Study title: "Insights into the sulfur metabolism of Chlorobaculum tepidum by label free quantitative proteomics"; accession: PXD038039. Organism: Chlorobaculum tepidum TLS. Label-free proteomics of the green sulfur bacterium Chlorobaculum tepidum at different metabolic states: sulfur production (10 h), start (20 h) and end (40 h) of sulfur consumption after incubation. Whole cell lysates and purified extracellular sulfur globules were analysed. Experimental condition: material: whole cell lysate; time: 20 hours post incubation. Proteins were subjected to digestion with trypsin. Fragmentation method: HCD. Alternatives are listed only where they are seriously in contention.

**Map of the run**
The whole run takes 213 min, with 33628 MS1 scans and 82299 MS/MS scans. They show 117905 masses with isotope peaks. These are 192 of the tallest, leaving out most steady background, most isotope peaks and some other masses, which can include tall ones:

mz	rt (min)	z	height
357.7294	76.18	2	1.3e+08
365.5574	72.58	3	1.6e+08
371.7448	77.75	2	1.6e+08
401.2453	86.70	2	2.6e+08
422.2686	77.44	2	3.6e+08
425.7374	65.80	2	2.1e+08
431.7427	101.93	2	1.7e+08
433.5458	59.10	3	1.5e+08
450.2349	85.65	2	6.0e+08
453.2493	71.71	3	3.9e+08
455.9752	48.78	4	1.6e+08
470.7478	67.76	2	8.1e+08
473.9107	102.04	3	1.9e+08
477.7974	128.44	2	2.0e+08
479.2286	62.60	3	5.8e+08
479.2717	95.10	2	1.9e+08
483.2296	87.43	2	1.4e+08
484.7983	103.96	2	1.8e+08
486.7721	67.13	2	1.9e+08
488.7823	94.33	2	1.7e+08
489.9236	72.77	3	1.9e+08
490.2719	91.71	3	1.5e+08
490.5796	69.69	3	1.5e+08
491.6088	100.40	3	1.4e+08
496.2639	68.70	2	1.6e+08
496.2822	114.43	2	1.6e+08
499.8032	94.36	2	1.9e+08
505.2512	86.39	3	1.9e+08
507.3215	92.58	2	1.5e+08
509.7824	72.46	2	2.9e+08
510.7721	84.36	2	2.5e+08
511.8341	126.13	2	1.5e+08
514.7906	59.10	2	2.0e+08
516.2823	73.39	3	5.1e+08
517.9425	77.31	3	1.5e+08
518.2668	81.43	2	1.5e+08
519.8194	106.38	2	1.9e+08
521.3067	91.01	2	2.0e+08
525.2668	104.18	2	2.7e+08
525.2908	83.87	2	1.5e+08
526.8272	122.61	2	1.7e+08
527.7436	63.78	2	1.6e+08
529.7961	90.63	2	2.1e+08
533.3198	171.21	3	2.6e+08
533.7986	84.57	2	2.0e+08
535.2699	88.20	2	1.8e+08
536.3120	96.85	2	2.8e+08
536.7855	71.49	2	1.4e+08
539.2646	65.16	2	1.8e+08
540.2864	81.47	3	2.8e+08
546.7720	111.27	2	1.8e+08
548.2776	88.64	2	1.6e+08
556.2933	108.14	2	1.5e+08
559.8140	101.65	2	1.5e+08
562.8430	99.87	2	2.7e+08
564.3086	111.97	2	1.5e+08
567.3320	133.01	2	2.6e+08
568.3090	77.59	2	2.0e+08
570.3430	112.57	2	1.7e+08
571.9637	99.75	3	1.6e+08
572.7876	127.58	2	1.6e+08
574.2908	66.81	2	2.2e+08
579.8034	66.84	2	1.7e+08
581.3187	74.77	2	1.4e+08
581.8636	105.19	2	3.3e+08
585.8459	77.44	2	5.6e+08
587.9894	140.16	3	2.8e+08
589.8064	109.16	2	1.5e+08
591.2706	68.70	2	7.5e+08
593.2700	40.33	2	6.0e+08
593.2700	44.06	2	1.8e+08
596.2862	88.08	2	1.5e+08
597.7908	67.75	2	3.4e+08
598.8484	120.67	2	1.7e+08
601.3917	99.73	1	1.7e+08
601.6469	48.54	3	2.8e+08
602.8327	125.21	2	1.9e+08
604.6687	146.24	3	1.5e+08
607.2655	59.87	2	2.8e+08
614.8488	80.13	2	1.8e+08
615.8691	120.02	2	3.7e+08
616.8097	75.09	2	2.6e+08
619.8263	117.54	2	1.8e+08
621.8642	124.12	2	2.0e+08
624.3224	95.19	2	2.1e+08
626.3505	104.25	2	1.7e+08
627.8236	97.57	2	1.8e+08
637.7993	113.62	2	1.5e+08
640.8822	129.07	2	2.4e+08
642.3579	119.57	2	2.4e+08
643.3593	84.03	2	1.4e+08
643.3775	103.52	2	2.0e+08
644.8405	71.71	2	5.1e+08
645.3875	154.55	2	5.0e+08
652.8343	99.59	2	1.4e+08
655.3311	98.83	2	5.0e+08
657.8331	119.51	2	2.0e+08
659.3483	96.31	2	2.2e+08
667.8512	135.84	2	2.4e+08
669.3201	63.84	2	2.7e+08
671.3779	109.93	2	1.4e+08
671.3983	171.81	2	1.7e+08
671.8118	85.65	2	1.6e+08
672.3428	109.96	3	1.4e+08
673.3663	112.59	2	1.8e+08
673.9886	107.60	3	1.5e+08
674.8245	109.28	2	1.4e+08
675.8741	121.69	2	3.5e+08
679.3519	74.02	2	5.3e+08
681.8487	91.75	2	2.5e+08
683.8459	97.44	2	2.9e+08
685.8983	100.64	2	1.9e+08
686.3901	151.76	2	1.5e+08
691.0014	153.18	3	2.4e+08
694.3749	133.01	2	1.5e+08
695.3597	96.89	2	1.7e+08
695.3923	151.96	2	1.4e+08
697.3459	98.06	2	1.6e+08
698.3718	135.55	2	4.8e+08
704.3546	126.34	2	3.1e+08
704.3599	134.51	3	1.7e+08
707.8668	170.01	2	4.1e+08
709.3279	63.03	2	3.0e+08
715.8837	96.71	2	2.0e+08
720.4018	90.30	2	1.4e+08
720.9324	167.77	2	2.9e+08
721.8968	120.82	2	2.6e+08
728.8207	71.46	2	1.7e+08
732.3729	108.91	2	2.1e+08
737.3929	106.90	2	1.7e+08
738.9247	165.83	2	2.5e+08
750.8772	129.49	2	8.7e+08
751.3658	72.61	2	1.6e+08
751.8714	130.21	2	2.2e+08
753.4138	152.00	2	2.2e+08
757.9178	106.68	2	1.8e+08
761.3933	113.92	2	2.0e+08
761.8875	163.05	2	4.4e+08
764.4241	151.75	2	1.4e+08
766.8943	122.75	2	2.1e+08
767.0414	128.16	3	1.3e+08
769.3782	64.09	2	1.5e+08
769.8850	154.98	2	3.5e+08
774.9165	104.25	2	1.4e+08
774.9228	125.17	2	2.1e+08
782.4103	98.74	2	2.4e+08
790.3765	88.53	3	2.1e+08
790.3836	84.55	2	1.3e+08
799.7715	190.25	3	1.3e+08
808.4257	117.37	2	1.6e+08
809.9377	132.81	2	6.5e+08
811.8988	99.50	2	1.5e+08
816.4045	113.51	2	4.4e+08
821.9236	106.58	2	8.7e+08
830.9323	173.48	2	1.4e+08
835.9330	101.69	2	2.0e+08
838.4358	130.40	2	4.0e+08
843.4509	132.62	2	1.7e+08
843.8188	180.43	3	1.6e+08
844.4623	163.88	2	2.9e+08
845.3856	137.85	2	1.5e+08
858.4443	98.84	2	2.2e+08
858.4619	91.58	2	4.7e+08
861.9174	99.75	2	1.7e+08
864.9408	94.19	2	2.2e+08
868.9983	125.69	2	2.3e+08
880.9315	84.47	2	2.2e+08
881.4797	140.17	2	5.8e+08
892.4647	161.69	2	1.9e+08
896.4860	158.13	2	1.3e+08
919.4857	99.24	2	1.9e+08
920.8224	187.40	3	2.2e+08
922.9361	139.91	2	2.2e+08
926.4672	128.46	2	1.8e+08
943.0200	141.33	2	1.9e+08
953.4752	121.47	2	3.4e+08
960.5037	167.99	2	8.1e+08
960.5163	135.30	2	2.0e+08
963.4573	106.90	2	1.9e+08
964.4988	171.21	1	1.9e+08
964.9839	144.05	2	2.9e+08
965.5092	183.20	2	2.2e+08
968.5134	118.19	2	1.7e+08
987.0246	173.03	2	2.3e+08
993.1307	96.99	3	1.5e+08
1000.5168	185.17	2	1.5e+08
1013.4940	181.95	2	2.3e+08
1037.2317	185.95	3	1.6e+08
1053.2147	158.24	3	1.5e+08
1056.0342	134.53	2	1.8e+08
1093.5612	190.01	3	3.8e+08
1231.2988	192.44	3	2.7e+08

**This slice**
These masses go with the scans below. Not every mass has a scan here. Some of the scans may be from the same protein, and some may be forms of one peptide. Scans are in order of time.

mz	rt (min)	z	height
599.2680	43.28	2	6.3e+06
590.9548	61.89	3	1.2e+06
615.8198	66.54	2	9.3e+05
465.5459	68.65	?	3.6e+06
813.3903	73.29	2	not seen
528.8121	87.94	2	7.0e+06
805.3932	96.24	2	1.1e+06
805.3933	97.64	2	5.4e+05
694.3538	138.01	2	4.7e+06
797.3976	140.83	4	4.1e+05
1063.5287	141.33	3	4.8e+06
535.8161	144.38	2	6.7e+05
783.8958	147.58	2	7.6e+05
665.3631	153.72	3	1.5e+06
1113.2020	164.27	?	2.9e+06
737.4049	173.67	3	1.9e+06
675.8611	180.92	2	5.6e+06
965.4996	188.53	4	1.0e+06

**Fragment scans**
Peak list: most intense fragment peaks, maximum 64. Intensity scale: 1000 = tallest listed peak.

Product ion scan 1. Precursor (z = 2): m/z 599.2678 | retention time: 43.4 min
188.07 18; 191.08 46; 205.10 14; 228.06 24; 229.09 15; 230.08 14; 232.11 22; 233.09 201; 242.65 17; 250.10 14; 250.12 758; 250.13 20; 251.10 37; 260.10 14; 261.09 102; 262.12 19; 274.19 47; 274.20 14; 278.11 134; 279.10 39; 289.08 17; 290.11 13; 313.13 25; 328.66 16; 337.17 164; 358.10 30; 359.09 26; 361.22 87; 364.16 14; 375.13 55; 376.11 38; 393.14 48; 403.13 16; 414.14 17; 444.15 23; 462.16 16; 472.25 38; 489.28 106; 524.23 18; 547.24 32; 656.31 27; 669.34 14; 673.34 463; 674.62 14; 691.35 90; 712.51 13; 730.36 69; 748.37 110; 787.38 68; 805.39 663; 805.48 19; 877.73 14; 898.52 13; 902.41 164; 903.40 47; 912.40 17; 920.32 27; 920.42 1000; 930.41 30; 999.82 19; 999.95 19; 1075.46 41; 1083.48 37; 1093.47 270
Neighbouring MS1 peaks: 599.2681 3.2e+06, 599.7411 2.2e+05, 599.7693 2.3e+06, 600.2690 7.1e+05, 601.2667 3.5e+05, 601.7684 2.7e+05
Putative peptide: unassigned

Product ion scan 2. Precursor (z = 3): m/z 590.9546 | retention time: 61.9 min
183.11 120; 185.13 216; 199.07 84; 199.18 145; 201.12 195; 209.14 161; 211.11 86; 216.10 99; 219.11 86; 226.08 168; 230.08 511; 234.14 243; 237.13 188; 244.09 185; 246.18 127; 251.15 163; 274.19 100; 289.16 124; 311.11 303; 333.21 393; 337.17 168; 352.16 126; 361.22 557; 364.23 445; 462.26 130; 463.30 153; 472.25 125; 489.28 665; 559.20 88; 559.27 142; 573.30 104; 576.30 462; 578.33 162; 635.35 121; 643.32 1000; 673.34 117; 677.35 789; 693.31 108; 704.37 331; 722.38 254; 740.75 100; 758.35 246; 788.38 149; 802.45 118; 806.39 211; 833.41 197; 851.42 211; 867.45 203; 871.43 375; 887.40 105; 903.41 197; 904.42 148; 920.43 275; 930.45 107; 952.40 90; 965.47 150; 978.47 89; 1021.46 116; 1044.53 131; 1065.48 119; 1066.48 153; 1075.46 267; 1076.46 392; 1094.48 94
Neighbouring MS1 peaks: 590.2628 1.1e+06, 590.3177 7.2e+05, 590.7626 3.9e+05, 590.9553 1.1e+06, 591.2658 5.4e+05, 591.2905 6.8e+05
Putative peptide: LIHVDGSENETNESVK (prob. 99%)
What each peak is:
* 199.18 = a2
* 246.18 = y2
* 333.21 = y3
* 352.16 = internal HVD
* 364.23 = b3
* 462.26 = y4
* 463.30 = b4
* 559.27 = y5-NH3
* 576.30 = y5
* 578.33 = b5
* 635.35 = b6
* 677.35 = y6
* 704.37 = b7-H2O
* 722.38 = b7
* 788.38 = y7-H2O
* 806.39 = y7
* 833.41 = b8-H2O
* 851.42 = b8
* 903.41 = y8-NH3
* 920.43 = y8
* 965.47 = b9

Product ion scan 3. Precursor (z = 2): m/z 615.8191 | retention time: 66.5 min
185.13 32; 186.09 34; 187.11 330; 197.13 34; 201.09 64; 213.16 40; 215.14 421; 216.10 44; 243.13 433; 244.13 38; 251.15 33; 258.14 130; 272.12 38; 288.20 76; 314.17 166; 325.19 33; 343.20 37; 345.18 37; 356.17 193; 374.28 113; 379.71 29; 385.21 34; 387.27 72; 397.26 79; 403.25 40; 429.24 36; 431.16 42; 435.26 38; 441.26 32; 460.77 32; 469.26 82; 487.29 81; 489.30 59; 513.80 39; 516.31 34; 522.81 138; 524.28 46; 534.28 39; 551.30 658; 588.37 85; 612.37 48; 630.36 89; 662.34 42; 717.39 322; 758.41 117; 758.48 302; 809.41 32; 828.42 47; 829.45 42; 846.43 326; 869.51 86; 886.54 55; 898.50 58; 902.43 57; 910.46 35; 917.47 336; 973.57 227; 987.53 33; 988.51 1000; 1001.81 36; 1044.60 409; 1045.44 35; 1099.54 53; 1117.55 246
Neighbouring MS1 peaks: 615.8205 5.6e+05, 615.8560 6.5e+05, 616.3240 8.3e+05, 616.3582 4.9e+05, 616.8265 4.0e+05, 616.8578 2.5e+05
Putative peptide: IEAAESNEVLR (prob. 99%)
What each peak is:
* 201.09 = internal EA
* 213.16 = internal VL
* 215.14 = a2
* 243.13 = b2
* 272.12 = internal EAA
* 288.20 = y2
* 314.17 = b3
* 385.21 = b4
* 387.27 = y3
* 516.31 = y4
* 630.36 = y5
* 717.39 = y6
* 828.42 = y7-H2O
* 846.43 = y7
* 917.47 = y8
* 988.51 = y9
* 1099.54 = y10-H2O
* 1117.55 = y10

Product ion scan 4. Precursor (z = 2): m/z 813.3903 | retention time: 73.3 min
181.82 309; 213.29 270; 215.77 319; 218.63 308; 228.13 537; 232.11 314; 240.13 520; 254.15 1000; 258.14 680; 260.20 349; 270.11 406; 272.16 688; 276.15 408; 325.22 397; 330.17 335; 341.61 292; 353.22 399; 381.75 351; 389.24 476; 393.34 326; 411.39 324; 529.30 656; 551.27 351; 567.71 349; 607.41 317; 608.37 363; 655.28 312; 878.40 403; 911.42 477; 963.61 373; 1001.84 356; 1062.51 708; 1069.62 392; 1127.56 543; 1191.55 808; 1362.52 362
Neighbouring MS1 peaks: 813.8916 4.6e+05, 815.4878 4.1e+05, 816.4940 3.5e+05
Putative peptide: IGTVETNEM[Oxidation]M[Oxidation]VIEK (prob. 90%)
What each peak is:
* 254.15 = b3-H2O
* 258.14 = y2-H2O
* 272.16 = b3
* 276.15 = y2
* 330.17 = internal TVE
* 353.22 = b4-H2O
* 389.24 = y3
* 911.42 = y7
* 1062.51 = y9-CH4SO
* 1191.55 = y10-CH4SO

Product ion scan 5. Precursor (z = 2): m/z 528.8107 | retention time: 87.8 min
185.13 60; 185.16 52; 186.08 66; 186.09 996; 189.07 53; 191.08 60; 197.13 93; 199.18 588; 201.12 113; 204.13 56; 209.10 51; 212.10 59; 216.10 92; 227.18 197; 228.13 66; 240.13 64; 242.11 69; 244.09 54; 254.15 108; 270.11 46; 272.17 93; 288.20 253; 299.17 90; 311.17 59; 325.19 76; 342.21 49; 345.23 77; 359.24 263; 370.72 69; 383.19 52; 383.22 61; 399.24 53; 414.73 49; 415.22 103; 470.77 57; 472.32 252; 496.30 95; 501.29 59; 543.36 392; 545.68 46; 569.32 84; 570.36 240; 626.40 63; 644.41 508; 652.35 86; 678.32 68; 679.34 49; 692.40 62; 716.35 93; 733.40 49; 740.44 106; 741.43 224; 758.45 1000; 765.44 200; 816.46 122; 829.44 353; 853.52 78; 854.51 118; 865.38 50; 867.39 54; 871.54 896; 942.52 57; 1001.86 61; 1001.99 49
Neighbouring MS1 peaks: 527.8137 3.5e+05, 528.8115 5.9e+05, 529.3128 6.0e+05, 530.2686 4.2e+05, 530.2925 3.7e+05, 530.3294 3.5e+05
Putative peptide: GQLNTAIAIR (prob. 99%)
What each peak is:
* 185.13 = internal AI
* 186.09 = b2
* 216.10 = internal NT
* 228.13 = internal LN
* 288.20 = y2
* 299.17 = b3
* 342.21 = y3-NH3
* 359.24 = y3
* 370.72 = y7-H2O(2+)
* 472.32 = y4
* 543.36 = y5
* 626.40 = y6-H2O
* 644.41 = y6
* 740.44 = y7-H2O
* 741.43 = y7-NH3
* 758.45 = y7
* 853.52 = y8-H2O
* 854.51 = y8-NH3
* 871.54 = y8

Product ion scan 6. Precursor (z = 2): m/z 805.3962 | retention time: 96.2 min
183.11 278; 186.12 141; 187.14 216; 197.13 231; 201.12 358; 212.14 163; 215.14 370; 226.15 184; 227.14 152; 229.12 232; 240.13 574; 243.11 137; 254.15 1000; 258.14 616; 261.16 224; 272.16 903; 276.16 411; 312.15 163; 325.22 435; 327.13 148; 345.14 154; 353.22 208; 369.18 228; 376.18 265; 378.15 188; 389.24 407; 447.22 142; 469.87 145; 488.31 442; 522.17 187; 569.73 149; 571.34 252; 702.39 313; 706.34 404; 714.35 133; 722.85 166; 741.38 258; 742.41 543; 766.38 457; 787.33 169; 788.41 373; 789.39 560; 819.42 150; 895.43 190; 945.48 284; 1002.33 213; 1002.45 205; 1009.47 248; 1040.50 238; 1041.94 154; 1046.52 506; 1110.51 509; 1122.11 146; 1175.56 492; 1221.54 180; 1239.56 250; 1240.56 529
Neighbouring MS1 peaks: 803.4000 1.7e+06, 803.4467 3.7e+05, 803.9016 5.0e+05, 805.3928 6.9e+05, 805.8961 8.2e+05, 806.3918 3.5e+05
Relative to scan 4, this peptide measures about 15.99 Da lighter. Recurring here: scan 4's b3, y2 and y3. Moved by the same mass: that scan's y7 to 895.43.
Putative peptide: IGTVETNEMM[Oxidation]VIEK (prob. 50%); else IGTVETNEM[Oxidation]MVIEK (prob. 45%)
What each peak is for the first candidate:
* 254.15 = b3-H2O
* 258.14 = y2-H2O
* 272.16 = b3
* 276.16 = y2
* 327.13 = internal ETN-H2O
* 345.14 = internal ETN
* 353.22 = b4-H2O
* 378.15 = internal MM[Oxidation]V
* 389.24 = y3
* 488.31 = y4
* 522.17 = internal NEMM[Oxidation]
* 571.34 = y5-CH4SO
* 702.39 = y6-CH4SO
* 766.38 = y6
* 895.43 = y7
* 1009.47 = y8
* 1046.52 = y9-CH4SO
* 1110.51 = y9
* 1175.56 = y10-CH4SO
* 1221.54 = b11
* 1239.56 = y10
Looks chimeric with: ITLGANGYIGTTADGGK, charge 2, m/z 804.91; its peaks: b2 215.14, y3 261.16, y4 376.18, y5 447.22, y8 706.34, y9 819.42

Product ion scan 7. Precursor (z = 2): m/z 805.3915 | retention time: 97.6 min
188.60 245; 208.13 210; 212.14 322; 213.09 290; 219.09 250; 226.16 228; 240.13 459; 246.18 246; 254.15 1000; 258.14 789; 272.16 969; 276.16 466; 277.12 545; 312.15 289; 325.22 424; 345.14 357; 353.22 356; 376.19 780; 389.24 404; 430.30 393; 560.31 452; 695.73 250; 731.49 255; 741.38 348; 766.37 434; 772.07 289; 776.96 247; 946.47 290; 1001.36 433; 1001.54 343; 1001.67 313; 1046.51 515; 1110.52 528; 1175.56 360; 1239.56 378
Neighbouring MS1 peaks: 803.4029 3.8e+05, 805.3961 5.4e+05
Putative peptide: IGTVETNEM[Oxidation]MVIEK (prob. 45%); else IGTVETNEMM[Oxidation]VIEK (prob. 45%)
What each peak is for the first candidate:
* 254.15 = b3-H2O
* 258.14 = y2-H2O
* 272.16 = b3
* 276.16 = y2
* 345.14 = internal ETN
* 353.22 = b4-H2O
* 389.24 = y3
* 1110.52 = y9
* 1175.56 = y10-CH4SO
* 1239.56 = y10

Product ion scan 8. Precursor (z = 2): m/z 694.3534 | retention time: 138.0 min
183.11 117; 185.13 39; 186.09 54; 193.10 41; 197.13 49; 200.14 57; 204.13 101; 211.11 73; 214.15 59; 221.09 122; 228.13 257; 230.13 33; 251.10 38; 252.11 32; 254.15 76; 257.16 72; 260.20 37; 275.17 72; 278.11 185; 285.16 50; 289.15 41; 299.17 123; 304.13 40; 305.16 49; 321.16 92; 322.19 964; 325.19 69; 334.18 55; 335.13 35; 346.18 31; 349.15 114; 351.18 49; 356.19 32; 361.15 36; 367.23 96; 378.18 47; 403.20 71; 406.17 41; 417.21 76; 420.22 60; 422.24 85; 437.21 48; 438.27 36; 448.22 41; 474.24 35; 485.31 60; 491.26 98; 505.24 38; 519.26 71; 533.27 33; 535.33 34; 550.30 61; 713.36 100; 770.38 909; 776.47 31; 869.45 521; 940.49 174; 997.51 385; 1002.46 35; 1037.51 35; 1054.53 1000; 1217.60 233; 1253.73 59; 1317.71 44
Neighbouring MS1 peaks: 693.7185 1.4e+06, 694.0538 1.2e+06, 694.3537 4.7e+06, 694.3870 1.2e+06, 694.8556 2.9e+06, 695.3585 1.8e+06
Putative peptide: GLYGGAVGYLDFR (prob. 99%)
What each peak is:
* 186.09 = internal GGA
* 193.10 = internal YG-CO
* 221.09 = internal YG
* 278.11 = internal YGG
* 285.16 = internal GGAV
* 305.16 = y2-NH3
* 322.19 = y2
* 334.18 = b3
* 349.15 = internal YGGA
* 420.22 = a5
* 437.21 = y3
* 448.22 = b5
* 491.26 = a6
* 519.26 = b6
* 533.27 = y4-NH3
* 550.30 = y4
* 713.36 = y5
* 770.38 = y6
* 869.45 = y7
* 940.49 = y8
* 997.51 = y9
* 1037.51 = y10-NH3
* 1054.53 = y10
* 1217.60 = y11
Looks chimeric with: LNAIVNHPTM[Oxidation]PVQIIFAGK, charge 3, m/z 693.72; its peaks: y2 204.13, b2 228.13, y3 275.17, b3 299.17, y4 422.24, y5 535.33, y7 776.47

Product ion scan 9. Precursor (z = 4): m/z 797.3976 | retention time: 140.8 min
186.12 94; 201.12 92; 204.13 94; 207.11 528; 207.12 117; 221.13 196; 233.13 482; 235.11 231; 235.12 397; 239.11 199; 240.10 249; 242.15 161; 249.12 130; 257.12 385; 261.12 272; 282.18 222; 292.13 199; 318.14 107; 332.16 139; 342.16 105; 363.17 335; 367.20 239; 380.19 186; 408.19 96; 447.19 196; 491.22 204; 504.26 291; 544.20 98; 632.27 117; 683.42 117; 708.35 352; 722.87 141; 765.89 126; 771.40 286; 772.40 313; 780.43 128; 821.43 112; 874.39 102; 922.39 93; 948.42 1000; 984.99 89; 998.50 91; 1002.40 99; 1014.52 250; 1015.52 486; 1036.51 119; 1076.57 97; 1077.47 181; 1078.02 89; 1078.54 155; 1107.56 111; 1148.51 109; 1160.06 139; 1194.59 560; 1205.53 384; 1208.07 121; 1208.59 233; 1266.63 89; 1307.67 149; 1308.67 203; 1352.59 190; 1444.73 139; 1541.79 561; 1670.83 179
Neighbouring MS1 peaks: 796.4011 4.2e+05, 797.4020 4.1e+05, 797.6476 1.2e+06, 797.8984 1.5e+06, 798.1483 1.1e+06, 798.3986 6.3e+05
Putative peptide: AYQQPALPYADNALEPHISANTIGFHYGK (prob. 99%)
What each peak is:
* 186.12 = y2-H2O
* 204.13 = y2
* 207.11 = a2
* 235.11 = b2
* 282.18 = internal PAL
* 332.16 = internal PYA
* 342.16 = internal GFH
* 363.17 = b3
* 367.20 = y3
* 447.19 = internal PYAD
* 491.22 = b4
* 504.26 = y4
* 632.27 = internal PYADNA
* 708.35 = y6
* 722.87 = y13(2+)
* 771.40 = y14(2+)
* 772.40 = b7
* 821.43 = y7
* 984.99 = y18(2+)
* 1036.51 = y9
* 1078.02 = y20(2+)
* 1107.56 = y10
* 1194.59 = y11
* 1307.67 = y12
* 1308.67 = y12 isotope
* 1444.73 = y13
* 1541.79 = y14
* 1670.83 = y15

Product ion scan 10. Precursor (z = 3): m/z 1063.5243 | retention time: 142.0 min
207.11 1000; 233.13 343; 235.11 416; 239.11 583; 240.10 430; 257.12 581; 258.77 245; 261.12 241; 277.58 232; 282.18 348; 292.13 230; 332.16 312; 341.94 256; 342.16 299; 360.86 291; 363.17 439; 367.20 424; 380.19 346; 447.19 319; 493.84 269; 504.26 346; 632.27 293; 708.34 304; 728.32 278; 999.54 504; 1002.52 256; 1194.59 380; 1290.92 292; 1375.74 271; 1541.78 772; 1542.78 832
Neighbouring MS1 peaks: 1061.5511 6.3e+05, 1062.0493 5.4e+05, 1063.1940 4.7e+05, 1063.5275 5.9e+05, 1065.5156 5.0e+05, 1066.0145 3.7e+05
Putative peptide: AYQQPALPYADNALEPHISANTIGFHYGK picked at isotope +2 (prob. 40%); else AYQQPALPYADN[Deamidated]ALEPHISANTIGFHYGK picked at isotope +1 (prob. 40%); else AYQQ[Deamidated]PALPYADNALEPHISANTIGFHYGK picked at isotope +1 (prob. 10%)
What each peak is for the first candidate:
* 207.11 = a2
* 235.11 = b2
* 282.18 = internal PAL
* 332.16 = internal PYA
* 342.16 = internal GFH
* 363.17 = b3
* 367.20 = y3
* 447.19 = internal PYAD
* 504.26 = y4
* 632.27 = internal PYADNA
* 708.34 = y6
* 1194.59 = y11
* 1541.78 = y14
* 1542.78 = y14 isotope

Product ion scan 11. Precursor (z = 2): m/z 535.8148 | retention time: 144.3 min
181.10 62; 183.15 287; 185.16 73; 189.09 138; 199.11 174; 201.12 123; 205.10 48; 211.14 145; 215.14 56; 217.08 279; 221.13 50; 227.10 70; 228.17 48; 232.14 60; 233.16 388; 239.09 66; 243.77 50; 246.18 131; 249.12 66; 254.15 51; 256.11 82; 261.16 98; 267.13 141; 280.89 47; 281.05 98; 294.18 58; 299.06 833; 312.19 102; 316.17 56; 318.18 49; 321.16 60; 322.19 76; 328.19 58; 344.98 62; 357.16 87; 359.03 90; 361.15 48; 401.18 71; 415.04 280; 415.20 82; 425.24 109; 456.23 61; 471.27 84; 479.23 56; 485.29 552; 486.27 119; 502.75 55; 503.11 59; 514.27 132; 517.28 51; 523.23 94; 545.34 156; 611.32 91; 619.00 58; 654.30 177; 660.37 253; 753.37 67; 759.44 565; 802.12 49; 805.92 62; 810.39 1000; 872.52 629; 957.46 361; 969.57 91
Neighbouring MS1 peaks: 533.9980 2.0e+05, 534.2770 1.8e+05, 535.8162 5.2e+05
Putative peptide: TPLVDWIVK (prob. 99%)
What each peak is:
* 181.10 = b2-H2O
* 199.11 = b2
* 228.17 = y2-H2O
* 246.18 = y2
* 294.18 = b3-H2O
* 312.19 = b3
* 328.19 = internal LVD
* 401.18 = internal VDW
* 415.20 = internal DWI
* 425.24 = internal PLVD
* 485.29 = y8(2+)
* 514.27 = internal LVDW
* 545.34 = y4
* 611.32 = internal PLVDW
* 660.37 = y5
* 759.44 = y6
* 872.52 = y7
* 969.57 = y8

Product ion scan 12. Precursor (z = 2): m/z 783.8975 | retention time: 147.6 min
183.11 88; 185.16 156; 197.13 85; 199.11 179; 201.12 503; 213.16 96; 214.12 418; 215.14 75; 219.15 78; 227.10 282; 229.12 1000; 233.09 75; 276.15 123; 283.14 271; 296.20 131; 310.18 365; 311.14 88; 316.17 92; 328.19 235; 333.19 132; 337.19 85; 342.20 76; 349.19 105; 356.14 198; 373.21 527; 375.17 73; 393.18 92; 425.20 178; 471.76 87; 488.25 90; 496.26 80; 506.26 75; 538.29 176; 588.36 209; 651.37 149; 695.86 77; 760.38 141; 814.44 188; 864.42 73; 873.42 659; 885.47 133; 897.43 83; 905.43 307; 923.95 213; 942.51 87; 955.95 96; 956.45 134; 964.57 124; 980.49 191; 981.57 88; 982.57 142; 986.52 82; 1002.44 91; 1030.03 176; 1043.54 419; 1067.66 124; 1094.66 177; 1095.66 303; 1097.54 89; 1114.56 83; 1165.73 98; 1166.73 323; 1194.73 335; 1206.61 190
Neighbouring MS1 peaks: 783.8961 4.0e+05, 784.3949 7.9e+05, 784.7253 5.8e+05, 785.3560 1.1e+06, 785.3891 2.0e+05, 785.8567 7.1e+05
Putative peptide: GGVFYGTAYLLDYK (prob. 99%)
What each peak is:
* 214.12 = b3
* 310.18 = y2
* 425.20 = y3
* 538.29 = y4
* 651.37 = y5
* 814.44 = y6
* 885.47 = y7
* 986.52 = y8
* 1043.54 = y9
* 1206.61 = y10

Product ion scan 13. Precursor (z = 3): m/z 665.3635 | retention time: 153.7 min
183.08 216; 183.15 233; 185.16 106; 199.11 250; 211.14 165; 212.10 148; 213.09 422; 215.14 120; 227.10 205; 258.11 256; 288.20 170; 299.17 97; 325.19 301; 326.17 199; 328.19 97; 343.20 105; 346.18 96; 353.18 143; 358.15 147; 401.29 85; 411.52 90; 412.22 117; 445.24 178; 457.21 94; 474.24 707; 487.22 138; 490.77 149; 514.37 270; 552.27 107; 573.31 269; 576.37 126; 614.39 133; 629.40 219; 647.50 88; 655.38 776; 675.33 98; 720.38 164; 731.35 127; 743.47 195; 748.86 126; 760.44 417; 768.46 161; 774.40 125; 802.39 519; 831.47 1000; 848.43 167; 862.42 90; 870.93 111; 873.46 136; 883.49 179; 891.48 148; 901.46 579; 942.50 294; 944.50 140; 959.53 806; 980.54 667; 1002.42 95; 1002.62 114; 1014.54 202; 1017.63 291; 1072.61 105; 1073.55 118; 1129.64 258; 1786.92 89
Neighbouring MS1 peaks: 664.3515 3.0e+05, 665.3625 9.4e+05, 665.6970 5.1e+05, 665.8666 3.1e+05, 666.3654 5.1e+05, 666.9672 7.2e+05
Putative peptide: YGHPIYAVLPDIPLNSPK (prob. 99%)
What each peak is:
* 325.19 = internal PLN
* 326.17 = internal LPD
* 328.19 = y6(2+)
* 358.15 = b3
* 412.22 = internal PLNS
* 445.24 = y4
* 490.77 = y9(2+)
* 655.38 = y6
* 731.35 = b6
* 768.46 = y7
* 802.39 = b7
* 873.46 = a8
* 883.49 = y8
* 901.46 = b8
* 980.54 = y9
* 1014.54 = b9
Looks chimeric with: VPLSETFGLEAGAFVGAGGGR, charge 3, m/z 664.68; its peaks: y4 346.18, y6 474.24, y7 573.31, y8 720.38, b7 774.40, y10 848.43, b9 944.50, b10 1073.55

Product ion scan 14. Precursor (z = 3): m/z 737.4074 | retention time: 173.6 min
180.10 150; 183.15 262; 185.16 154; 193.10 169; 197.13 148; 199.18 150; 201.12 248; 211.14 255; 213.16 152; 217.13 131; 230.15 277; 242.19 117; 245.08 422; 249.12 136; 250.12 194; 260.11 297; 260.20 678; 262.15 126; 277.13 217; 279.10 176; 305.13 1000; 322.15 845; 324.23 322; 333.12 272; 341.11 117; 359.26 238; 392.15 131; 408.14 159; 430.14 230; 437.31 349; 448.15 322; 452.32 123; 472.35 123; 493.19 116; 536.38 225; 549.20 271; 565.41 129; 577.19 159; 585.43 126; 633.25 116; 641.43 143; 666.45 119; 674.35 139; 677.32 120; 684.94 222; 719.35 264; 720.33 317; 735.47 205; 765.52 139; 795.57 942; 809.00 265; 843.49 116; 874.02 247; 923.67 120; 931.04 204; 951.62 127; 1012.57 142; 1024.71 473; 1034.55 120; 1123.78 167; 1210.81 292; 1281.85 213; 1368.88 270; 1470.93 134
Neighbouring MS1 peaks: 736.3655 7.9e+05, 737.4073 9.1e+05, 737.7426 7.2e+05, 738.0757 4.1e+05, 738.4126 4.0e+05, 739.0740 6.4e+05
Putative peptide: WYDEFTSASVTKPILLVLK (prob. 99%)
What each peak is:
* 242.19 = y2-H2O
* 260.20 = y2
* 322.15 = a2
* 324.23 = internal PIL
* 359.26 = y3
* 392.15 = internal DEF
* 408.14 = internal YDE
* 437.31 = internal PILL
* 452.32 = internal KPIL
* 472.35 = y4
* 493.19 = internal DEFT
* 536.38 = internal PILLV
* 585.43 = y5
* 641.43 = y12(2+)
* 684.94 = y13(2+)
* 735.47 = y14(2+)
* 795.57 = y7
* 809.00 = y15(2+)
* 931.04 = y17(2+)
* 1012.57 = y18(2+)
* 1024.71 = y9
* 1123.78 = y10
* 1210.81 = y11
* 1281.85 = y12
* 1368.88 = y13

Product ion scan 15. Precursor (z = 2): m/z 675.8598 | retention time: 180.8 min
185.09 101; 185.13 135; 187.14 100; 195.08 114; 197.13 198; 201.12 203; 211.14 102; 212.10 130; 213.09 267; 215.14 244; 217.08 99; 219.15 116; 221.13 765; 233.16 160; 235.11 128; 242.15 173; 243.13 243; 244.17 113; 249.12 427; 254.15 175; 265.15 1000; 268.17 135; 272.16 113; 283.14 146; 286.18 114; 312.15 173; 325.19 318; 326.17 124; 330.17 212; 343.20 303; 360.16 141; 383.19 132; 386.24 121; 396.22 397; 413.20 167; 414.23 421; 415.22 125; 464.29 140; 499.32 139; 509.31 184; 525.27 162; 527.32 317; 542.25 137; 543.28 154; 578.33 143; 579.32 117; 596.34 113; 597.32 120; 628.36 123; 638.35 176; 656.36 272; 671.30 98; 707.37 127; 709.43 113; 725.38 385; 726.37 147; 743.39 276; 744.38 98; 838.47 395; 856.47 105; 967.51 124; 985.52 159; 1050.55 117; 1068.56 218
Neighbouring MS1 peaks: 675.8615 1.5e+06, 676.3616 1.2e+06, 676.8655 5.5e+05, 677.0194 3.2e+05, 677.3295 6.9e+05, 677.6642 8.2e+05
Putative peptide: AGLTALESIETFV (prob. 99%)
What each peak is:
* 185.13 = internal AL
* 187.14 = internal LT-CO
* 197.13 = internal LT-H2O
* 201.12 = internal SI
* 215.14 = internal LT
* 217.08 = internal ES
* 221.13 = internal TF-CO
* 242.15 = b3
* 243.13 = internal LE
* 249.12 = internal TF
* 254.15 = internal GLT-H2O
* 265.15 = y2
* 268.17 = internal LTA-H2O
* 272.16 = internal GLT
* 286.18 = internal LTA
* 312.15 = internal LES-H2O
* 325.19 = b4-H2O
* 330.17 = internal LES
* 343.20 = b4
* 386.24 = a5
* 396.22 = b5-H2O
* 414.23 = b5
* 415.22 = internal TALE
* 499.32 = a6
* 509.31 = b6-H2O
* 527.32 = b6
* 628.36 = a7
* 638.35 = b7-H2O
* 656.36 = b7
* 725.38 = b8-H2O
* 743.39 = b8
* 838.47 = b9-H2O
* 856.47 = b9
* 967.51 = b10-H2O
* 985.52 = b10
* 1068.56 = b11-H2O

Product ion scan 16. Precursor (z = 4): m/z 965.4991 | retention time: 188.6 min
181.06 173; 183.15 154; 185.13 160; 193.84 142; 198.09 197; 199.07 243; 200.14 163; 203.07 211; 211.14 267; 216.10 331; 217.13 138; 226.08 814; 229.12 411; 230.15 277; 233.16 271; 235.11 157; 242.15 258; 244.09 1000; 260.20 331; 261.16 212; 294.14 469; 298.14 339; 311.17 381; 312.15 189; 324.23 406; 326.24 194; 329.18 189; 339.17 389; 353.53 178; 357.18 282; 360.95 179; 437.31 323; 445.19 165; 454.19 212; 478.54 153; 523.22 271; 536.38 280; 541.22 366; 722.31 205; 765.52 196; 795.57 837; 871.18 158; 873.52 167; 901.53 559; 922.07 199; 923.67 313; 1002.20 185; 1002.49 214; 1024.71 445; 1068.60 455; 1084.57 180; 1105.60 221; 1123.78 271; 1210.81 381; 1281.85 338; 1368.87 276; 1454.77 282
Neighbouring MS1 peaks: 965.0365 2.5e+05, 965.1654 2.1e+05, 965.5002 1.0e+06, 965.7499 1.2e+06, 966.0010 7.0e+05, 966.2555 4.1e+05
Putative peptide: ENIDSIQSELDFEKWYDEFTSASVTKPILLVLK picked at isotope +1 (prob. 90%)
What each peak is:
* 183.15 = internal PI-CO
* 203.07 = internal DS
* 211.14 = internal PI
* 216.10 = a2
* 226.08 = b2-H2O
* 229.12 = internal ID
* 230.15 = internal TK
* 242.15 = internal IQ
* 244.09 = b2
* 260.20 = y2
* 324.23 = internal PIL
* 326.24 = internal LLV
* 329.18 = a3
* 339.17 = b3-H2O
* 357.18 = b3
* 437.31 = internal PILL
* 445.19 = internal SELD
* 454.19 = b4-H2O
* 536.38 = internal PILLV
* 541.22 = b5-H2O
* 795.57 = y7
* 873.52 = y16(2+)
* 923.67 = y8
* 1024.71 = y9
* 1105.60 = y19(2+)
* 1123.78 = y10
* 1210.81 = y11
* 1281.85 = y12
* 1368.87 = y13

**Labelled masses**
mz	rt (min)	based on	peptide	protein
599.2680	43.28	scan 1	not assigned	-
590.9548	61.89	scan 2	LIHVDGSENETNESVK	lpxK
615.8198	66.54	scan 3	IEAAESNEVLR	Lipoprotein, putative (Q8KCW3)
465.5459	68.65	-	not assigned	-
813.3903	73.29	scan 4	IGTVETNEM[Oxidation]M[Oxidation]VIEK	trpE
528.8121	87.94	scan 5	GQLNTAIAIR	trpE
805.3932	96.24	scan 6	IGTVETNEMM[Oxidation]VIEK (site uncertain)	trpE
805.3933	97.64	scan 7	IGTVETNEM[Oxidation]MVIEK (site uncertain)	trpE
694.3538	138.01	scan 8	GLYGGAVGYLDFR	trpE
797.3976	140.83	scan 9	AYQQPALPYADNALEPHISANTIGFHYGK	sodB
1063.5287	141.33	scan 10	AYQQPALPYADNALEPHISANTIGFHYGK picked at isotope +2 (uncertain)	sodB
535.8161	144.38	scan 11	TPLVDWIVK	lpxK
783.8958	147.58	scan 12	GGVFYGTAYLLDYK	Lipoprotein, putative (Q8KCW3)
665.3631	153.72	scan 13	YGHPIYAVLPDIPLNSPK	Lipoprotein, putative (Q8KCW3)
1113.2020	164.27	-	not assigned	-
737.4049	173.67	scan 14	WYDEFTSASVTKPILLVLK	Lipoprotein, putative (Q8KCW3)
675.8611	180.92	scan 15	AGLTALESIETFV	trpE
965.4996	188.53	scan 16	ENIDSIQSELDFEKWYDEFTSASVTKPILLVLK picked at isotope +1	Lipoprotein, putative (Q8KCW3)

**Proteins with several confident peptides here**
- Scans 2 and 11: 2 peptides of Tetraacyldisaccharide 4'-kinase (lpxK, Q8KBV6). These scans cover residues 56-64 and 229-244 of its 350 residues.
- Scans 3, 12, 13, 14 and 16: 5 peptides of Lipoprotein, putative (CT1294, Q8KCW3). These scans cover residues 101-111, 130-162, 206-219 and 324-341 of its 368 residues.
- Scans 4, 5, 6, 7, 8 and 15: 4 peptides of Anthranilate synthase component 1 (trpE, Q8KCH3). These scans cover residues 366-379, 434-456 and 492-504 of its 504 residues.